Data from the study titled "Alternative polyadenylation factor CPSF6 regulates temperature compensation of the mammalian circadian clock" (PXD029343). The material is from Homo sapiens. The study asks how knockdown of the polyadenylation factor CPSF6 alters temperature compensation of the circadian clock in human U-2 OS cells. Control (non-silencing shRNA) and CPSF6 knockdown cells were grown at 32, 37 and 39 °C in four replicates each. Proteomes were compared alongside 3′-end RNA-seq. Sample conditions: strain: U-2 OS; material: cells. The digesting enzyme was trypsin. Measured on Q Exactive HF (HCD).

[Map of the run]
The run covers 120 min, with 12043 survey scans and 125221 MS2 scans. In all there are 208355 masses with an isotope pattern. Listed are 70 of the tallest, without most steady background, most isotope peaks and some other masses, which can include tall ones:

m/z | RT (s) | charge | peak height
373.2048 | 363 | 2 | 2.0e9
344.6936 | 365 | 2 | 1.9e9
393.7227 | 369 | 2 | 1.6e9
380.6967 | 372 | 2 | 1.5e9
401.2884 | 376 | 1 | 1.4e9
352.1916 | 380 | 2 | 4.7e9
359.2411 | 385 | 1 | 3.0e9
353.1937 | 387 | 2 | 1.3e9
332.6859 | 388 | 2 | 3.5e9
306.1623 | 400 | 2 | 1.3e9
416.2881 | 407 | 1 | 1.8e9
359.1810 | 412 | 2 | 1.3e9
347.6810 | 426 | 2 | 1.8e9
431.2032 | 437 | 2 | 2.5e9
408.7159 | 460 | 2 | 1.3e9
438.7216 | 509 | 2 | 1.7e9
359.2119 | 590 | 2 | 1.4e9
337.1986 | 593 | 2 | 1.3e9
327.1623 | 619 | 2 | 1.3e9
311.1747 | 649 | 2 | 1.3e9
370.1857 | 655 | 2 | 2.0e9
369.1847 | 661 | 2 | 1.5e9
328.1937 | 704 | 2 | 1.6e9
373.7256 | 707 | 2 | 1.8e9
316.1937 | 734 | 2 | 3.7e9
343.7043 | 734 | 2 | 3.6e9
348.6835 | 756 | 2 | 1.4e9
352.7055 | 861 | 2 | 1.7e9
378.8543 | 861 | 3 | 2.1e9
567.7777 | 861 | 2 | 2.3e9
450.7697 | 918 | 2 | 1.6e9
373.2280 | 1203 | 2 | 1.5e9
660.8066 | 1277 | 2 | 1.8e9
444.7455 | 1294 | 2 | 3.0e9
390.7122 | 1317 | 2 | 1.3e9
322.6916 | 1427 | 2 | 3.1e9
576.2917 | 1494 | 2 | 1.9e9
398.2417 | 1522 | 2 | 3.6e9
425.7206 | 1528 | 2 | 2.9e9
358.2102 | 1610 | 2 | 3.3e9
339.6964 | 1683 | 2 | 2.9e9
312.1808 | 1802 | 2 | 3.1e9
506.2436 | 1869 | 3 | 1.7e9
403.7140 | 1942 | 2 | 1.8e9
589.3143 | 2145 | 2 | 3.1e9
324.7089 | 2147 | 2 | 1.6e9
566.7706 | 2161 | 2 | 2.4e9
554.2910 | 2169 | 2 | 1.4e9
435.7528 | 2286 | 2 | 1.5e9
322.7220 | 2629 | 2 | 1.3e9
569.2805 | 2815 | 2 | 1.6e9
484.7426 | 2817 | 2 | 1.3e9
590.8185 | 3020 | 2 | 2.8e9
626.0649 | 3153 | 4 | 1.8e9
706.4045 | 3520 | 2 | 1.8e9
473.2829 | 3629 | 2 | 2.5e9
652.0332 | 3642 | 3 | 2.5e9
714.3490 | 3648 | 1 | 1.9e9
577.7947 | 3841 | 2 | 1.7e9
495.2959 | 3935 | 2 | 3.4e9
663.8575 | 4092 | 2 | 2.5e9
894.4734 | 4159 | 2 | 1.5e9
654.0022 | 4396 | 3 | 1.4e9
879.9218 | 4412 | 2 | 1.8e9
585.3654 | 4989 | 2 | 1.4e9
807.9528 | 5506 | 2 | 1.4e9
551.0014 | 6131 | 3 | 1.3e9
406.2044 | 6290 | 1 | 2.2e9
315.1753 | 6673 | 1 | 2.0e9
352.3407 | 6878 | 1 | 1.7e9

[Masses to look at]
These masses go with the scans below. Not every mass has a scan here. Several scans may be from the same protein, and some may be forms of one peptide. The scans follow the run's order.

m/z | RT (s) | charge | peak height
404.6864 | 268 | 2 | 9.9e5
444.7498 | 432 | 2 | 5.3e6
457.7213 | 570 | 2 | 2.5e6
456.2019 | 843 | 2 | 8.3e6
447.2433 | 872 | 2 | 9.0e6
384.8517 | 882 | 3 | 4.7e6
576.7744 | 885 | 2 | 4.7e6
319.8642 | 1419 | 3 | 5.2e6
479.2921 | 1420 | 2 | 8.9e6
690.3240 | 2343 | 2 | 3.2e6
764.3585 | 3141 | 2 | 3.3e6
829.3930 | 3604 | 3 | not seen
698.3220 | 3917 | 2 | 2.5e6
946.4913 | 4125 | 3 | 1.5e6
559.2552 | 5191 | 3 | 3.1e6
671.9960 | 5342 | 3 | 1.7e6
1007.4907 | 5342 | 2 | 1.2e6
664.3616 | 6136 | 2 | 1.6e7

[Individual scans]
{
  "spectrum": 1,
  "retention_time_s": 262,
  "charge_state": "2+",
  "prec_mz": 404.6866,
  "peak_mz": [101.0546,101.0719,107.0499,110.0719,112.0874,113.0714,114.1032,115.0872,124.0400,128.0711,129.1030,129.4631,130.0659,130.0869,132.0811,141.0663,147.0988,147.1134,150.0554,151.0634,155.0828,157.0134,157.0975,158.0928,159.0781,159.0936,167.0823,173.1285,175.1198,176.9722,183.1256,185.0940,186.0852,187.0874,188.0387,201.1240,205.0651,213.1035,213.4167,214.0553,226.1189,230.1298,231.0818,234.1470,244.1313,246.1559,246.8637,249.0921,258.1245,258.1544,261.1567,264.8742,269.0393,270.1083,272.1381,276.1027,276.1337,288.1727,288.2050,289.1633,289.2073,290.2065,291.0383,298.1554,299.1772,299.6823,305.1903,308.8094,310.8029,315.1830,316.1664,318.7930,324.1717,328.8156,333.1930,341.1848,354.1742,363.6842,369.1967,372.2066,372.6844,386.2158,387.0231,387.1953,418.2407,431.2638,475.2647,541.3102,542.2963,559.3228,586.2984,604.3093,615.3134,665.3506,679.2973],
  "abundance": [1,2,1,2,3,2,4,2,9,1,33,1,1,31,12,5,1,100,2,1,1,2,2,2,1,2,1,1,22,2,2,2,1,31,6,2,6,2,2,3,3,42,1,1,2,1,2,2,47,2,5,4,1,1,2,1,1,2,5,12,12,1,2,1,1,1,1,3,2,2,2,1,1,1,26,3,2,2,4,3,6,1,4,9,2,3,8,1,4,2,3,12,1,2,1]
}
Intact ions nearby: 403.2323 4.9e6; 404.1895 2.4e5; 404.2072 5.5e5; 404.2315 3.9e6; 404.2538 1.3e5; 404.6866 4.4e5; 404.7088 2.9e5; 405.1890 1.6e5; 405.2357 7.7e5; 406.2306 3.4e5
Peak labels: y1 +R (175.1198), y2 +A (246.1559), y4 +TA (418.2407), y5 +G (475.2647), y6 +E (604.3093), b2 +GM[Oxidation] (205.0651), y1-NH3 (158.0928), y6-H2O (586.2984), b2-CH4SO (141.0663), b3-CH4SO (270.1083), precursor-CH4SO++ (372.6844), immonium R-NH3 (112.0874)
What it could be:
1. GM[Oxidation]EGTAAR (probable)
Protein: Chromosome-associated kinesin KIF4A (KIF4A, O95239)

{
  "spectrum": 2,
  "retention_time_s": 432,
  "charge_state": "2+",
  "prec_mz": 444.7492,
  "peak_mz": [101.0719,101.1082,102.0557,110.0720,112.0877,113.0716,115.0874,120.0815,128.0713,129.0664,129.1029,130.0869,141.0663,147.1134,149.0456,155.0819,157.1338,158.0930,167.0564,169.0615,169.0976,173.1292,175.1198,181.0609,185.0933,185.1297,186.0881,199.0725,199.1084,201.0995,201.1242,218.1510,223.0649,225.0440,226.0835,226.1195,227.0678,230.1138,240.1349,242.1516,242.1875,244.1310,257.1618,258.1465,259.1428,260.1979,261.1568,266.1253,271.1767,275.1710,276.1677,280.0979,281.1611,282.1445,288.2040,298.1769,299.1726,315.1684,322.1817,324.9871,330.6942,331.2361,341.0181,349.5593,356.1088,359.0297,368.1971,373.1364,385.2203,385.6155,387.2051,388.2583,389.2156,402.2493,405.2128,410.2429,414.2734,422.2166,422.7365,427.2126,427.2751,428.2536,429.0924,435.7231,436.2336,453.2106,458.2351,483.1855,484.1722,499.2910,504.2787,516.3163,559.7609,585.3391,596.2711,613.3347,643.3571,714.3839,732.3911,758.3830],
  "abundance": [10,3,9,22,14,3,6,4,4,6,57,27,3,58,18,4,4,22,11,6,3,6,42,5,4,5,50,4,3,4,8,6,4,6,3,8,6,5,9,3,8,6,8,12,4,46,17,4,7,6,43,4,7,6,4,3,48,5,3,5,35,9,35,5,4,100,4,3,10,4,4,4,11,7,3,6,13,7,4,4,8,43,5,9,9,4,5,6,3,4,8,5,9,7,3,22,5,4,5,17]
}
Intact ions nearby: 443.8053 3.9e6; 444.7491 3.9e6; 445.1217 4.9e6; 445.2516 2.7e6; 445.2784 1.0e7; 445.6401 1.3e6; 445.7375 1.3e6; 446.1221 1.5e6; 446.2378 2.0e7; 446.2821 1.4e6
Peak labels: y1 +R (175.1198), y2 +T (276.1677), y3 +E (405.2128), y4 +V (504.2787), y5++ +R (330.6942), b3 +IDR (385.2203), b5 +VE (613.3347), b6 +T (714.3839), y1-NH3 (158.0930), y2-NH3 (259.1428), y3-H2O (387.2051), y4-NH3++ (244.1310), y5-NH3 (643.3571), y5-NH3++ (322.1817), y6-NH3 (758.3830), b3-NH3 (368.1971), a2 (201.1242), a5 (585.3391), precursor-NH3++ (436.2336), immonium E (102.0557), immonium R-NH3 (112.0877)
What it could be:
1. IDRVETR (likely)

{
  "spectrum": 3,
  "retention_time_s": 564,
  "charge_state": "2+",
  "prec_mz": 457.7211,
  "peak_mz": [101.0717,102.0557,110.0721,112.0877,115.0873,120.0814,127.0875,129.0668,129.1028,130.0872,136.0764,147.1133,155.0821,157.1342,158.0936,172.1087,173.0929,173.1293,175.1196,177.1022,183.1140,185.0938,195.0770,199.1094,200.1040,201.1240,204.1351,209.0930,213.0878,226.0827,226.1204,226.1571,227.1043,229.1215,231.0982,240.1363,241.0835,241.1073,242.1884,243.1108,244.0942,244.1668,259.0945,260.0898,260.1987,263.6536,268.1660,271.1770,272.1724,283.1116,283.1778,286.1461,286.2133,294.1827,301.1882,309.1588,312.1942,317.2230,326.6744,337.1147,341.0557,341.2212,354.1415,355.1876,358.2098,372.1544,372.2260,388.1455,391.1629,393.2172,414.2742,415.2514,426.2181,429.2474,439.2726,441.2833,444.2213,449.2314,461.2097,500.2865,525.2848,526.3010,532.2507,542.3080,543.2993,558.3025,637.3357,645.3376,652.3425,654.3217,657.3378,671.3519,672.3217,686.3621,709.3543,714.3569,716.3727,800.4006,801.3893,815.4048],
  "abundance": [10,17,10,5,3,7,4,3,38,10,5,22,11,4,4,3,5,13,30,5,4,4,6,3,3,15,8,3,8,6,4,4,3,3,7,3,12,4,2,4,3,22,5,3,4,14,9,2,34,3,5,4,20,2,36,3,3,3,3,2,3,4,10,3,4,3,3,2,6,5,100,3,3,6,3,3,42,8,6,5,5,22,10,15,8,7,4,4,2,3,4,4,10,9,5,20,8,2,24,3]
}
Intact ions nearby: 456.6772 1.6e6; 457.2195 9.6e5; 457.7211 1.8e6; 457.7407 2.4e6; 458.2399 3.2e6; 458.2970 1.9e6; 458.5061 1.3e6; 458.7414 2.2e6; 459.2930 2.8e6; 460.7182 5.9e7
Peak labels: y1 +K (147.1133), y2 +G (204.1351), y3 +P (301.1882), y4 +A (372.2260), y5 +G (429.2474), y6 +P (526.3010), y6++ (263.6536), b2 +EE (259.0945), y1-H2O (129.1028), y1-NH3 (130.0872), y3-H2O (283.1778), y7-H2O (637.3357), b2-H2O (241.0835), a1 (102.0557), a2 (231.0982)
What it could be:
1. EEEPGAPGK selected as M+1 (probable)
2. ENQVPGDR (unlikely)

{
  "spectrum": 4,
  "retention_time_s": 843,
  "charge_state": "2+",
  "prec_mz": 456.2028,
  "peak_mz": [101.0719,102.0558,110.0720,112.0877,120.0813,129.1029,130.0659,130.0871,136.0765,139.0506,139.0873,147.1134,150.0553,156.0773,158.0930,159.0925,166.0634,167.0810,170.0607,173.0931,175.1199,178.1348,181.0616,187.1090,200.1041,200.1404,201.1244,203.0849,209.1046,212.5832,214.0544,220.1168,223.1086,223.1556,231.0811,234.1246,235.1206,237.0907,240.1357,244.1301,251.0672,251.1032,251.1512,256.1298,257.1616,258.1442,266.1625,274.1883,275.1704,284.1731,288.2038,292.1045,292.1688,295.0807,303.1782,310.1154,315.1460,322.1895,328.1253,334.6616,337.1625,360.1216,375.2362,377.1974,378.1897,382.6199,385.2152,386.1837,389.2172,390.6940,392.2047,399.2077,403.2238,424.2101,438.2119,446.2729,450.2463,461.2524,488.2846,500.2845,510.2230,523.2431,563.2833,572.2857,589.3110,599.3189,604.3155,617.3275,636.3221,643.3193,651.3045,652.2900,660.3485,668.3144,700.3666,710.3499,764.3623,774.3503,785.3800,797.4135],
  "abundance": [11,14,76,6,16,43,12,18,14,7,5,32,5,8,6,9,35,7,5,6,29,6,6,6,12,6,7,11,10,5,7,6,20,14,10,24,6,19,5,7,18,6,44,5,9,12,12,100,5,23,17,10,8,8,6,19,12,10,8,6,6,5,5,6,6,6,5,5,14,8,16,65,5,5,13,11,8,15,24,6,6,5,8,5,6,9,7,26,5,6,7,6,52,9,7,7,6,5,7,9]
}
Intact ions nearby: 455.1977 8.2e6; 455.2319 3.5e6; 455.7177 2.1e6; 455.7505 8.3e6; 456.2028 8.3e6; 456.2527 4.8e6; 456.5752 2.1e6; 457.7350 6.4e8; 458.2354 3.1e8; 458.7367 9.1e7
Peak labels: y1 +R (175.1199), y2 +V (274.1883), y3 +D (389.2172), y4 +V (488.2846), y5 +E (617.3275), y6 +M[Oxidation] (764.3623), b2 +M[Oxidation]M[Oxidation] (295.0807), y1-NH3 (158.0930), y2-NH3 (257.1616), y5-H2O (599.3189), y6-CH4SO (700.3666), b2-CH4SO (231.0811), b3-CH4SO (360.1216), immonium E (102.0558), immonium R-NH3 (112.0877)
What it could be:
1. M[Oxidation]M[Oxidation]EVDVR (confident)
Protein: Sphingosine-1-phosphate lyase 1 (SGPL1, O95470)

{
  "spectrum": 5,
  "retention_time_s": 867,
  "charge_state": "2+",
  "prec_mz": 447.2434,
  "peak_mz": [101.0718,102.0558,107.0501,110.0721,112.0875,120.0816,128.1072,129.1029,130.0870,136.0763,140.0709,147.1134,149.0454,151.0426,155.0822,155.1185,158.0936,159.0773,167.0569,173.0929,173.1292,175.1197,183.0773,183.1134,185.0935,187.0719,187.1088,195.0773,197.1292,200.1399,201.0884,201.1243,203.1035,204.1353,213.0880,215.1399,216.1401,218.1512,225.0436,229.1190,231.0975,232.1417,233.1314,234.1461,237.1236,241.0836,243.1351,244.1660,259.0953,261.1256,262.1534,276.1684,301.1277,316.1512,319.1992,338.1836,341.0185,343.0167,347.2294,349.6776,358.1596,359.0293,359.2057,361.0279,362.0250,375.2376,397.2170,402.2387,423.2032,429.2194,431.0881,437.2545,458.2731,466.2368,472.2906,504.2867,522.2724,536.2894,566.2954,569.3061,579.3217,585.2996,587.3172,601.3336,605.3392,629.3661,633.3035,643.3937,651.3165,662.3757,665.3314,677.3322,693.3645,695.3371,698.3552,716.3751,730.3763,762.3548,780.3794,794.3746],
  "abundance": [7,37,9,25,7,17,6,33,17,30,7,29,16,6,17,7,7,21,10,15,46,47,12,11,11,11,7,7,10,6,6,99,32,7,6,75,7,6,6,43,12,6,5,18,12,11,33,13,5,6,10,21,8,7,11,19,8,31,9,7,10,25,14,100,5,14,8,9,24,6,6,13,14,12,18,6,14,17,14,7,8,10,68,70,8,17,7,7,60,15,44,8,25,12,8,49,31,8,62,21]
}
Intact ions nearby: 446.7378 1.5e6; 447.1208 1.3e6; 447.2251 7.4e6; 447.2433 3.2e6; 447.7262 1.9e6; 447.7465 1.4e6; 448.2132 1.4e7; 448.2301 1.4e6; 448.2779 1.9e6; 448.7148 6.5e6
Peak labels: y1 +K (147.1134), y2 +A (218.1512), y3 +T (319.1992), y4 +M[Oxidation] (466.2368), y5 +L (579.3217), y6 +N (693.3645), b2 +LS (201.1243), y1-H2O (129.1029), y1-NH3 (130.0870), y2-H2O (200.1399), y4-CH4SO (402.2387), y6-CH4SO (629.3661), y6-H2O++ (338.1836), b2-H2O (183.1134), a2 (173.1292)
What it could be:
1. LSNLM[Oxidation]TAK (confident)
Protein: Sphingosine-1-phosphate lyase 1 (SGPL1, O95470)

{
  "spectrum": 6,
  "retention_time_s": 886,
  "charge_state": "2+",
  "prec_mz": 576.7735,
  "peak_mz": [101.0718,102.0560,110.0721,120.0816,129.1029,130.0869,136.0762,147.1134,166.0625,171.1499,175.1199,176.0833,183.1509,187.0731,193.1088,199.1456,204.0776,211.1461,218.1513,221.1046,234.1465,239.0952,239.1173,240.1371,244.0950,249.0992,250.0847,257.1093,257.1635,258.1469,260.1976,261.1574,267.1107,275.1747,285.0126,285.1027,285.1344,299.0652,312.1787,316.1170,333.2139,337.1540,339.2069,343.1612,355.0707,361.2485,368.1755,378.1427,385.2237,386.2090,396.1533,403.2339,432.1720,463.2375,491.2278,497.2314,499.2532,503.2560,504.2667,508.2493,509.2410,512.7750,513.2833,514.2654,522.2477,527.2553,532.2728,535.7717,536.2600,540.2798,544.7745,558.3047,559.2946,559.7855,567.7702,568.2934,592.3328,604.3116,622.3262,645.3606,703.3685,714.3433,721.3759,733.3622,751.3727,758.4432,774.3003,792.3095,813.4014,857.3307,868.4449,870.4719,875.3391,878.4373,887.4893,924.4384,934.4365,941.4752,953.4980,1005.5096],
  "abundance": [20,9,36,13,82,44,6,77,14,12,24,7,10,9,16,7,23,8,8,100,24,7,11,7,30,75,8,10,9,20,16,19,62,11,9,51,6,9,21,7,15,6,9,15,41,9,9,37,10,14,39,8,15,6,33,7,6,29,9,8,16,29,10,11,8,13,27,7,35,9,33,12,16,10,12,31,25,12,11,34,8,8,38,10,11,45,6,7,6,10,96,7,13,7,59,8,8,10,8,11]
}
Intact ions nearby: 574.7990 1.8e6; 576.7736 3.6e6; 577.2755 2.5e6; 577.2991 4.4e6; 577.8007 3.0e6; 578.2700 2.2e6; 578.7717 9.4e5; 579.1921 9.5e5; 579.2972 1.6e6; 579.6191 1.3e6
Peak labels: y1 +K (147.1134), y2 +L (260.1976), y3 +T (361.2485), y6 +SGS (592.3328), y7 +E (721.3759), y8 +F (868.4449), y9 +H (1005.5096), y9++ (503.2560), b2 +M[Oxidation]H (285.1027), b3 +F (432.1720), b7 (792.3095), y1-H2O (129.1029), y1-NH3 (130.0869), y7-H2O (703.3685), b2-CH4SO (221.1046), b3-CH4SO (368.1755), b8-H2O (875.3391), a2 (257.1093), precursor-CH4SO++ (544.7745), precursor-H2O++ (567.7702), immonium E (102.0560), immonium H (110.0721), immonium F (120.0816)
What it could be:
1. M[Oxidation]HFESGSTLK (confident)
Protein: Ubiquitin carboxyl-terminal hydrolase isozyme L3 (UCHL3, P15374)
Looks chimeric with: EHELLEQQK, charge 2, m/z 577.30; its peaks: b2 (267.1107), y2 (275.1747), b3 (396.1533), y3 (403.2339), b4 (509.2410), y4 (532.2728), b5 (622.3262), y5 (645.3606), y6 (758.4432), y7 (887.4893)

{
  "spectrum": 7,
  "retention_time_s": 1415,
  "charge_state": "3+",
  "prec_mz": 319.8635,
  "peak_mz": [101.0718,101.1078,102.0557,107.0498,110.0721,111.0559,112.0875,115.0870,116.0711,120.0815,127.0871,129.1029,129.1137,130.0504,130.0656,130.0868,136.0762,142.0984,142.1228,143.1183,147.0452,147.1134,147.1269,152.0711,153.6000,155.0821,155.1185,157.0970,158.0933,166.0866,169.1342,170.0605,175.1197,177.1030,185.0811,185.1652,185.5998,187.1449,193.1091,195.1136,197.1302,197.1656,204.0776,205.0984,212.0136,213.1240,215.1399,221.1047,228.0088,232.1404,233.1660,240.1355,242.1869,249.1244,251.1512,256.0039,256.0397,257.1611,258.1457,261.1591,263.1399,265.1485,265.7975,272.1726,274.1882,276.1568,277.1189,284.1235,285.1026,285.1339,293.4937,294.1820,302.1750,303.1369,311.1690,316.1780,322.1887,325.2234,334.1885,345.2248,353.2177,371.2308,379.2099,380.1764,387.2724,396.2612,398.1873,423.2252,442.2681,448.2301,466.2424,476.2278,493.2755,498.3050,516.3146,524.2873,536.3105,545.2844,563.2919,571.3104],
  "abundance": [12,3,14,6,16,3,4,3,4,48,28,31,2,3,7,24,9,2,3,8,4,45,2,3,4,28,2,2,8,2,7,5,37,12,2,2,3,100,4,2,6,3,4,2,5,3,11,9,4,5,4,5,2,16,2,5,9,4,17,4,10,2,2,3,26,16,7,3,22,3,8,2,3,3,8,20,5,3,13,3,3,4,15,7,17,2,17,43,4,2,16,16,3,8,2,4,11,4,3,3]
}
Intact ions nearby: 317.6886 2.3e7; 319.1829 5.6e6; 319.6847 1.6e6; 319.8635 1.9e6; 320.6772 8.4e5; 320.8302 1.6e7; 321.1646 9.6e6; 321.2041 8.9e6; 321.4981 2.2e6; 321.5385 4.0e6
Peak labels: y1 +R (175.1197), y2 +V (274.1882), y3 +I (387.2724), y4 +E (516.3146), y5++ +A (294.1820), b2 +KI (242.1869), b3 +E (371.2308), b4 +A (442.2681), b5 +E (571.3104), y1-NH3 (158.0933), y2-NH3 (257.1611), y4-H2O (498.3050), b3-H2O (353.2177), b4-NH3++ (213.1240), b6-NH3++ (334.1885), a1 (101.1078), immonium E (102.0557), immonium R-NH3 (112.0875), immonium R (129.1137)
What it could be:
1. KIEAEIVR (probable)
Protein: Sphingosine-1-phosphate lyase 1 (SGPL1, O95470)
Looks chimeric with: HM[Oxidation]LPSGFR, charge 3, m/z 320.83; its peaks: b2 (285.1026), y2 (322.1887), y3 (379.2099), b3 (398.1873), y4 (466.2424), y5 (563.2919)

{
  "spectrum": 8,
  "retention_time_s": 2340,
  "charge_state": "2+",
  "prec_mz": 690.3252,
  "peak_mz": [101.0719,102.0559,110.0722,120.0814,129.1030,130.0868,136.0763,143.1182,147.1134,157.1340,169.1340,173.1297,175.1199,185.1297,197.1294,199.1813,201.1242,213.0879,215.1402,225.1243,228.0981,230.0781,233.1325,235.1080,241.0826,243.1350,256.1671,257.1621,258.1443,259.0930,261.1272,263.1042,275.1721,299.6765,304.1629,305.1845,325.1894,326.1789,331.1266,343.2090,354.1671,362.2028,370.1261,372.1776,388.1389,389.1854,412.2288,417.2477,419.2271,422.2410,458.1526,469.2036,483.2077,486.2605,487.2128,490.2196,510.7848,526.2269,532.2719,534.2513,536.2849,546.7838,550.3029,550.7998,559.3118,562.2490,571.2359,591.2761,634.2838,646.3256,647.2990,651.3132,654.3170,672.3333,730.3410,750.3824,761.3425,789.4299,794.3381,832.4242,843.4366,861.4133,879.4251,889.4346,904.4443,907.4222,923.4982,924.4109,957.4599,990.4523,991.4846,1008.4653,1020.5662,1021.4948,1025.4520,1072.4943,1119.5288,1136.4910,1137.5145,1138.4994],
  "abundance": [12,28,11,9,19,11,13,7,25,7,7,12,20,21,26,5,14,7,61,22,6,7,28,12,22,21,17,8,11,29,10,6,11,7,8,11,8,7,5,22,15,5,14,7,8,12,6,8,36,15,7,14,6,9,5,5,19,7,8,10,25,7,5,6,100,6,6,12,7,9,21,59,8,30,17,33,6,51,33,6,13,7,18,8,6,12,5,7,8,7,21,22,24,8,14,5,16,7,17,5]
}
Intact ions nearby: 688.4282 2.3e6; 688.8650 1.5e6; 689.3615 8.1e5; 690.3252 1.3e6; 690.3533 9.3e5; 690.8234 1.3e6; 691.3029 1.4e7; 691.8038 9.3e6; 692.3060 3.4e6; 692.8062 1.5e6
Peak labels: y1 +K (147.1134), y2 +Q (275.1721), y3 +F (422.2410), y4 +N (536.2849), y5 +N[Deamidated] (651.3132), y6 +V (750.3824), y7 +E (879.4251), y8 +E (1008.4653), y9 +E (1137.5145), b2 +EL (243.1350), b3 +E (372.1776), y1-H2O (129.1030), y1-NH3 (130.0868), y2-H2O (257.1621), y2-NH3 (258.1443), y5-NH3 (634.2838), y7-H2O (861.4133), y8-H2O (990.4523), b2-H2O (225.1243), b3-H2O (354.1671), b4-H2O (483.2077), a1 (102.0559), a2 (215.1402), EEE-H2O internal (370.1261), EEE internal (388.1389), immonium Q (101.0719), immonium F (120.0814)
What it could be:
1. ELEEEVN[Deamidated]NFQK (probable)
2. ELEEEVNN[Deamidated]FQK (unlikely)
Protein: Septin-11 (SEPTIN11, Q9NVA2)

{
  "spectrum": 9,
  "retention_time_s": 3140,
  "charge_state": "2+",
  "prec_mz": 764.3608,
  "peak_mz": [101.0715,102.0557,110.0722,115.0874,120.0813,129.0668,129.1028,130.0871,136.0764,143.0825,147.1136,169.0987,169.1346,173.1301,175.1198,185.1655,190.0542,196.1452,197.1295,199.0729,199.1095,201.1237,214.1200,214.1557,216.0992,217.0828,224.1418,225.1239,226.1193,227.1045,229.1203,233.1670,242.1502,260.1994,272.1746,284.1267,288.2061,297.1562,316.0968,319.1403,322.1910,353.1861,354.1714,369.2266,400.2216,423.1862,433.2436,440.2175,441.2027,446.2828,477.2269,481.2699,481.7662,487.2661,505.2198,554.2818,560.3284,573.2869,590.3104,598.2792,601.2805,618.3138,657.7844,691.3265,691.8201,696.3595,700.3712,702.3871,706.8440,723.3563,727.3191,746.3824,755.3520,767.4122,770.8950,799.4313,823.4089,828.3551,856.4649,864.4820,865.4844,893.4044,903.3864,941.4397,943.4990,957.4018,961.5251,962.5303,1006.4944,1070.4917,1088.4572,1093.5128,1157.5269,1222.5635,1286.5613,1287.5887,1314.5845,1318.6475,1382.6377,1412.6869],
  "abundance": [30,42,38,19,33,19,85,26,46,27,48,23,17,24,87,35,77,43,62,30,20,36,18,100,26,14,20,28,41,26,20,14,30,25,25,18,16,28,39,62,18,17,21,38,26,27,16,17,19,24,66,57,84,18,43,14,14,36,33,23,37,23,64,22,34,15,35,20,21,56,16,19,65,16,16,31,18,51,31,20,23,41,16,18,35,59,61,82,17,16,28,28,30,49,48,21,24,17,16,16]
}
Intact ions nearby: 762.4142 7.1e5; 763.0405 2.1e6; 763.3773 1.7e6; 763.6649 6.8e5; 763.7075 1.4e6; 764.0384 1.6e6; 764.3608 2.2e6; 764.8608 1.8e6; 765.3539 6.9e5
Peak labels: y1 +R (175.1198), y2 +F (322.1910), y5 +EM[Oxidation]E (727.3191), y6 +T (828.3551), y7 +E (957.4018), y8 +L (1070.4917), y9 +S (1157.5269), y10 +E (1286.5613), b2 +QI (242.1502), y7-CH4SO (893.4044), y8-CH4SO (1006.4944), y10-CH4SO (1222.5635), y11-NH3 (1382.6377), y11-H2O++ (691.3265), y11-NH3++ (691.8201), b2-H2O (224.1418), b2-NH3 (225.1239), b3-H2O (353.1861), b3-NH3 (354.1714), b4-H2O (440.2175), b4-NH3 (441.2027), b5-NH3 (554.2818), a1 (101.0715), a2 (214.1557), precursor-H2O++ (755.3520), immonium E (102.0557), immonium F (120.0813)
What it could be:
1. QIESLETEM[Oxidation]EFR (confident)
Protein: Chromosome-associated kinesin KIF4A (KIF4A, O95239)

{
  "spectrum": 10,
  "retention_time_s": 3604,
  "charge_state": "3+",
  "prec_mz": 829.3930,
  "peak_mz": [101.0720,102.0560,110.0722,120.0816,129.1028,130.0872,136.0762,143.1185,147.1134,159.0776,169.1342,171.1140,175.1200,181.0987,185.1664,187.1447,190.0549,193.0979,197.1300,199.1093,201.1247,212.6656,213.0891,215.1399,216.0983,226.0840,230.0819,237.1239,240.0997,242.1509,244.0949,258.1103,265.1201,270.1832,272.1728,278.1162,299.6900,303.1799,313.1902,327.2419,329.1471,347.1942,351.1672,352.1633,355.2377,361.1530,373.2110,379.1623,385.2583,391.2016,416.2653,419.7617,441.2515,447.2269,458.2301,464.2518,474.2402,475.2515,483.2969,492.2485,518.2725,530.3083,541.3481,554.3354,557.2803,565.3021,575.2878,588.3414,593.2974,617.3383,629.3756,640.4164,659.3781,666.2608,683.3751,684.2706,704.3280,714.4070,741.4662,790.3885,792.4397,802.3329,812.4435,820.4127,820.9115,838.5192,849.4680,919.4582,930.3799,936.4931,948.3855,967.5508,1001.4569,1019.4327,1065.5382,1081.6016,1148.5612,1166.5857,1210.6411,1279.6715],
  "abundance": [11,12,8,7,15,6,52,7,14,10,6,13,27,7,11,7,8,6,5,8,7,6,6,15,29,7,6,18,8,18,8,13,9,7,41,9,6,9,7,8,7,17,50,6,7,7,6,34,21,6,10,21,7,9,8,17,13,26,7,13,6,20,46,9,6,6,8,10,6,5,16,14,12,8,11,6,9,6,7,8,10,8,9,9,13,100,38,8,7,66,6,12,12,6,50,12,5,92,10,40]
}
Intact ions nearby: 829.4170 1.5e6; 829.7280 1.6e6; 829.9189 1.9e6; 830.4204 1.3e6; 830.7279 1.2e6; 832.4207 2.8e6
Peak labels: y1 +R (175.1200), y2 +P (272.1728), y3 +I (385.2583), y5 +GV (541.3481), y6 +V (640.4164), y7 +T (741.4662), y8 +P (838.5192), y8++ (419.7617), y9 +E (967.5508), y10 +N (1081.6016), y11 +E (1210.6411), y15++ (820.4127), b2 +TY (265.1201), b7 (684.2706), b9 +YT (948.3855), b7-H2O (666.2608), b9-H2O (930.3799), a2 (237.1239), GVI internal (270.1832), AEQ internal (329.1471), immonium Q (101.0720), immonium E (102.0560), immonium Y (136.0762), y15++ isotope (820.9115)
What it could be:
1. TYSM[Oxidation]GGAYTAEQENEPTVGVIPR (confident)
Protein: Chromosome-associated kinesin KIF4A (KIF4A, O95239)
Looks chimeric with: TGGYLTESGYVNLQR, charge 2, m/z 829.42; its peaks: b2 (159.0776), b3 (216.0983), y2 (303.1799), b4 (379.1623), y3 (416.2653), b5 (492.2485), y4 (530.3083), b6 (593.2974), y5 (629.3756), y6 (792.4397), y7 (849.4680), y8 (936.4931), y9 (1065.5382), y10 (1166.5857), y11 (1279.6715)

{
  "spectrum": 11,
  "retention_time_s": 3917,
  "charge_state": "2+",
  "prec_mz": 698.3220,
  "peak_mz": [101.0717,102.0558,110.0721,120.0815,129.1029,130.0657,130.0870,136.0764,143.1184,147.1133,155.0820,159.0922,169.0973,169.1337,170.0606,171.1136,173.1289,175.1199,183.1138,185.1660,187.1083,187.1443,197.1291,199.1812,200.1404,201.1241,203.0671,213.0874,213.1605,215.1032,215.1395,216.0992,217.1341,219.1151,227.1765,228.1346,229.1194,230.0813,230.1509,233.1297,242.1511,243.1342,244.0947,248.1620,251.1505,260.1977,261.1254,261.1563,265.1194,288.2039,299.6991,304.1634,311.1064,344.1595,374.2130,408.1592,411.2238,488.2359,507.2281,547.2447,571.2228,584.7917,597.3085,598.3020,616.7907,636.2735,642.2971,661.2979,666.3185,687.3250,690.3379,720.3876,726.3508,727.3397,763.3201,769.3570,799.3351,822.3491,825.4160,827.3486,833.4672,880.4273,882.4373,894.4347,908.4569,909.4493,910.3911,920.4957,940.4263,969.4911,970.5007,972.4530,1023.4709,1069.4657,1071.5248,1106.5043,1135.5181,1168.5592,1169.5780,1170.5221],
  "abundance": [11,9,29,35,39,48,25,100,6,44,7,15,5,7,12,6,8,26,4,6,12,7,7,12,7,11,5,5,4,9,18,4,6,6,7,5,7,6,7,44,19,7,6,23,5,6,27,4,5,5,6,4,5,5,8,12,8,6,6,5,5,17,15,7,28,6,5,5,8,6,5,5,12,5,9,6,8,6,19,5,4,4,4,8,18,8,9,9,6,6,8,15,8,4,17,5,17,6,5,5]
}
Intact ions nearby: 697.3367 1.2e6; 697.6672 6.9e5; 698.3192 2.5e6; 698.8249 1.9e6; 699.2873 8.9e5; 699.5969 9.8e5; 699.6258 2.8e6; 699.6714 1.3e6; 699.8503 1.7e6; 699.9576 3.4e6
Peak labels: y1 +K (147.1133), y2 +T (248.1620), y3 +Y (411.2238), y4 +W (597.3085), y5 +E (726.3508), y6 +V (825.4160), y7 +M[Oxidation] (972.4530), y8 +Y (1135.5181), y9++ +P (616.7907), b2 +YP (261.1254), b4 +YM[Oxidation] (571.2228), b6 +VE (799.3351), y1-H2O (129.1029), y1-NH3 (130.0870), y2-H2O (230.1509), y7-CH4SO (908.4569), y8-CH4SO (1071.5248), y9-CH4SO++ (584.7917), b4-CH4SO (507.2281), a2 (233.1297), precursor-CH4SO++ (666.3185), PYM[Oxidation] internal (408.1592), PYM[Oxidation]VE internal (636.2735), PYM[Oxidation]VEW internal (822.3491), immonium E (102.0558), immonium Y (136.0764), immonium W (159.0922)
What it could be:
1. YPYM[Oxidation]VEWYTK (confident)
Protein: Cytosolic 5'-nucleotidase 3A (NT5C3A, Q9H0P0)

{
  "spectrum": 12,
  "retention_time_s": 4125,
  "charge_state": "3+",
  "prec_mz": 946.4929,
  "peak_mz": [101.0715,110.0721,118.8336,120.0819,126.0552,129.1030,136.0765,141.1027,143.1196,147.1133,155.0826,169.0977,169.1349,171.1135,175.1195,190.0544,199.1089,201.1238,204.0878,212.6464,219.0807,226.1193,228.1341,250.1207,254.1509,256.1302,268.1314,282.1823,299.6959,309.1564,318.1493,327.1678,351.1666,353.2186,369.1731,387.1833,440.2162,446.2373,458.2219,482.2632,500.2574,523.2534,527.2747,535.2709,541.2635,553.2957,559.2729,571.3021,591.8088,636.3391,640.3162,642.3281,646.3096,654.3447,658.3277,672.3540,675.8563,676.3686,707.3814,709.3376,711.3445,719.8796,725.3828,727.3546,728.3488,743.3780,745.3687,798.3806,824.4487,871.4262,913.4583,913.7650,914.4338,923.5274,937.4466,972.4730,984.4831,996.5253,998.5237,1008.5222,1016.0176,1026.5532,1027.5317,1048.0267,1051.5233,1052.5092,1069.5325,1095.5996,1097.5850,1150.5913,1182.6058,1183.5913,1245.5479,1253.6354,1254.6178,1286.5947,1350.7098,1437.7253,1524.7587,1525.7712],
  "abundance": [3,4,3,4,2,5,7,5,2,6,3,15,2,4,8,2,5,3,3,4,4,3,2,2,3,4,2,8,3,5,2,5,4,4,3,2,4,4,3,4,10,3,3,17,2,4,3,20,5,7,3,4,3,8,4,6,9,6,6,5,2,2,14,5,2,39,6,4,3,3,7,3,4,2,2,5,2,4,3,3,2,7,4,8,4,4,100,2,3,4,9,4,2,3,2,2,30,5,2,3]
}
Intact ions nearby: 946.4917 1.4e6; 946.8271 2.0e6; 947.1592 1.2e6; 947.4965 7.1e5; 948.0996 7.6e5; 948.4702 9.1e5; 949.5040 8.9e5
Peak labels: y1 +R (175.1195), y4 +EAA (446.2373), y6 +AE (646.3096), y7 +P (743.3780), y8 +Q (871.4262), y9 +T (972.4730), y10 +P (1069.5325), y10++ (535.2709), y11 +L (1182.6058), y11++ (591.8088), y12 +A (1253.6354), y13 +P (1350.7098), y13++ (675.8563), y14 +S (1437.7253), y15 +S (1524.7587), y21++ (1048.0267), b5 (458.2219), b6 +T (559.2729), b7 +I (672.3540), b11 (996.5253), b12 +V (1095.5996), y10-H2O (1051.5233), y10-NH3 (1052.5092), b2-H2O (155.0826), b5-H2O (440.2162), b6-H2O (541.2635), b7-H2O (654.3447), b8-H2O (725.3828), AP-CO internal (141.1027), AP internal (169.0977), PT-CO internal (171.1135), PT internal (199.1089), M[Oxidation]A internal (219.0807), QP internal (226.1193), PGV internal (254.1509), SPA internal (256.1302), IAP internal (282.1823), PTQ-H2O internal (309.1564), VM[Oxidation]A internal (318.1493), PTQ internal (327.1678), PGVV internal (353.2186), immonium Q (101.0715), y15 isotope (1525.7712)
What it could be:
1. TAPTSTIAPGVVM[Oxidation]ASSPALPTQPAEEAAR (confident)
Protein: Cyclic AMP-responsive element-binding protein 1 (CREB1, P16220)

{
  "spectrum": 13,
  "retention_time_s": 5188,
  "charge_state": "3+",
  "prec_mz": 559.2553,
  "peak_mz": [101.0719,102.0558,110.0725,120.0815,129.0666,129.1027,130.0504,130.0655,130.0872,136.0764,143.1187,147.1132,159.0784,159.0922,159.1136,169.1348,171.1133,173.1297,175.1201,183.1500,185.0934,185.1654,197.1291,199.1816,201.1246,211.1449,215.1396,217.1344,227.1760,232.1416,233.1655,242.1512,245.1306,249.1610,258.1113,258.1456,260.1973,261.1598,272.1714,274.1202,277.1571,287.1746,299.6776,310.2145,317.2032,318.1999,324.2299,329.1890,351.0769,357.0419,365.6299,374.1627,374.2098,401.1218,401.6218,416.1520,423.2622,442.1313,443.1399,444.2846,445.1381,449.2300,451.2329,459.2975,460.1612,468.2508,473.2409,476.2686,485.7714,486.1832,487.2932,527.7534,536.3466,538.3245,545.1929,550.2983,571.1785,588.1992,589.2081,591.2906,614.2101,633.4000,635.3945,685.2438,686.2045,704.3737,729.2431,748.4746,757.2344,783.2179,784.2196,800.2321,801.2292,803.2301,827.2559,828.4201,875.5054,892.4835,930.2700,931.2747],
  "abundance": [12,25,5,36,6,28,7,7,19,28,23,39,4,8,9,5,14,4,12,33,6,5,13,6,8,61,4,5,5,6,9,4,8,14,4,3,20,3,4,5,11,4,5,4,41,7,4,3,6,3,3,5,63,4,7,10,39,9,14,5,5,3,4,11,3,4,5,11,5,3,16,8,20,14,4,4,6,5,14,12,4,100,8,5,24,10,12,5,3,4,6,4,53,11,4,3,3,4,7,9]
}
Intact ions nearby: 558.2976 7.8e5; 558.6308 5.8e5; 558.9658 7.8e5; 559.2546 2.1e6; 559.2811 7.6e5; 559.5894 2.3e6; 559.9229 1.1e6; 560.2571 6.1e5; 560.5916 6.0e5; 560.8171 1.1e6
Peak labels: y1 +K (147.1132), y2 +L (260.1973), y3 +Y (423.2622), y4 +L (536.3466), y5 +P (633.4000), y5++ (317.2032), b2 +LF (261.1598), b4 +QE[Cation:Fe] (571.1785), b5 +D (686.2045), b6 +D (801.2292), b7 +E (930.2700), y1-H2O (129.1027), y1-NH3 (130.0872), b6-H2O (783.2179), a2 (233.1655), IPL internal (324.2299), PLY internal (374.2098), IPLY internal (487.2932), immonium Q (101.0719), immonium E (102.0558), immonium F (120.0815), immonium Y (136.0764)
What it could be:
1. LFQEDDEIPLYLK plus an iron(III) ion in place of three protons (+52.911 Da), site not determined (probable)
Protein: Cytochrome c oxidase subunit 7A2, mitochondrial (COX7A2, P14406)

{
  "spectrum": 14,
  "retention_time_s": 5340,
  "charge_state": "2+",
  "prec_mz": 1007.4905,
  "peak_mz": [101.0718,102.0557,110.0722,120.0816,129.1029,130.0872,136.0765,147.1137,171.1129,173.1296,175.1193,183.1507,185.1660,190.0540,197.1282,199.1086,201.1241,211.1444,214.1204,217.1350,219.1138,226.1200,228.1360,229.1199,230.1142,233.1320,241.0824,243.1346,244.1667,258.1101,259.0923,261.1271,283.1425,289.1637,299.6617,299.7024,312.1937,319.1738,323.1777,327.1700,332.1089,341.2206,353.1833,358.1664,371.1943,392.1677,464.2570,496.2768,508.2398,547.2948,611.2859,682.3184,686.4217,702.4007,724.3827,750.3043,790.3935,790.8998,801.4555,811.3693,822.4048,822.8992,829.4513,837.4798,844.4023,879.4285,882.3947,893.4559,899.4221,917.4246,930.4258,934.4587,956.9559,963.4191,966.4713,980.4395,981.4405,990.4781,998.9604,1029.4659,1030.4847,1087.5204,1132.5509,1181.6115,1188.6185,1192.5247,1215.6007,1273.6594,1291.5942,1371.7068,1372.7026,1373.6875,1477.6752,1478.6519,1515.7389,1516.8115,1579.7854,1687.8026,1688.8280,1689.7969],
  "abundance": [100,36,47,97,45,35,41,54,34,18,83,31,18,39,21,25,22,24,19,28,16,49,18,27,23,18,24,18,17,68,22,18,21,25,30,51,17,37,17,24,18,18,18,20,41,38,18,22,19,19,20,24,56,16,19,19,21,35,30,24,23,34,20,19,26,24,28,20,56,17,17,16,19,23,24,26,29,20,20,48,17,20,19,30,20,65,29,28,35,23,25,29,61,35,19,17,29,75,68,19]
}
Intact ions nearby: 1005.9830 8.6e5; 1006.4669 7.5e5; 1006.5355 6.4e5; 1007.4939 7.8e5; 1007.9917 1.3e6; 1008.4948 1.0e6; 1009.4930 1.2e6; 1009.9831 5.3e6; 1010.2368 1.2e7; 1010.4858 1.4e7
Peak labels: y1 +R (175.1193), y3 +SG (319.1738), y6 +TFD (682.3184), y7 +E (811.3693), y8 +A (882.3947), y9 +F (1029.4659), y10 +Y (1192.5247), y11 +V (1291.5942), y13 +GE (1477.6752), y15 +PI (1687.8026), y15++ (844.4023), y17++ +PQ (956.9559), b2 +TP (199.1086), b3 +Q (327.1700), b10 (1132.5509), y16-H2O++ (899.4221), a2 (171.1129), precursor-NH3++ (998.9604), PIGEV internal (496.2768), immonium Q (101.0718), immonium E (102.0557), immonium F (120.0816), immonium Y (136.0765)
What it could be:
1. TPQPIGEVYFAETFDSGR (confident)
Protein: Calmegin (CLGN, O14967)

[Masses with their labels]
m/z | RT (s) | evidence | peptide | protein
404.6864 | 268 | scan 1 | GM[Oxidation]EGTAAR | KIF4A
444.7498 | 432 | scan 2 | IDRVETR (uncertain) | -
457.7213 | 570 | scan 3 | EEEPGAPGK selected as M+1 | -
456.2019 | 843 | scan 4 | M[Oxidation]M[Oxidation]EVDVR | SGPL1
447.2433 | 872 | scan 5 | LSNLM[Oxidation]TAK | SGPL1
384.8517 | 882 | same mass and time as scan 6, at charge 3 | M[Oxidation]HFESGSTLK | UCHL3
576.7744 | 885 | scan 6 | M[Oxidation]HFESGSTLK | UCHL3
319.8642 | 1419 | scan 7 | KIEAEIVR | SGPL1
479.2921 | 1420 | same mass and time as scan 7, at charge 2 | KIEAEIVR | SGPL1
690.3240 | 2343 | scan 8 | ELEEEVN[Deamidated]NFQK (site uncertain) | SEPTIN11
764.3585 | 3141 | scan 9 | QIESLETEM[Oxidation]EFR | KIF4A
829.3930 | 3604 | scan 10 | TYSM[Oxidation]GGAYTAEQENEPTVGVIPR | KIF4A
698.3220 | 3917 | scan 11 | YPYM[Oxidation]VEWYTK | NT5C3A
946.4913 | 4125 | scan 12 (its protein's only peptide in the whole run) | TAPTSTIAPGVVM[Oxidation]ASSPALPTQPAEEAAR | CREB1 (rests on one peptide)
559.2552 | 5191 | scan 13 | LFQEDDEIPLYLK with an iron(III) ion in place of three protons (+52.911 Da); the site is not settled | COX7A2
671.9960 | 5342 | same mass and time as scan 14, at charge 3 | TPQPIGEVYFAETFDSGR | CLGN
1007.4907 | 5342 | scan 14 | TPQPIGEVYFAETFDSGR | CLGN
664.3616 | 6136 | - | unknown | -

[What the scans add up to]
- Scans 1, 9 and 10: 3 peptides of Chromosome-associated kinesin KIF4A (KIF4A, O95239). These scans cover residues 95-117, 735-742 and 819-830 of its 1232 residues.
- Scans 4, 5 and 7: 3 peptides of Sphingosine-1-phosphate lyase 1 (SGPL1, O95470). These scans cover residues 183-190, 264-270 and 463-470 of its 568 residues.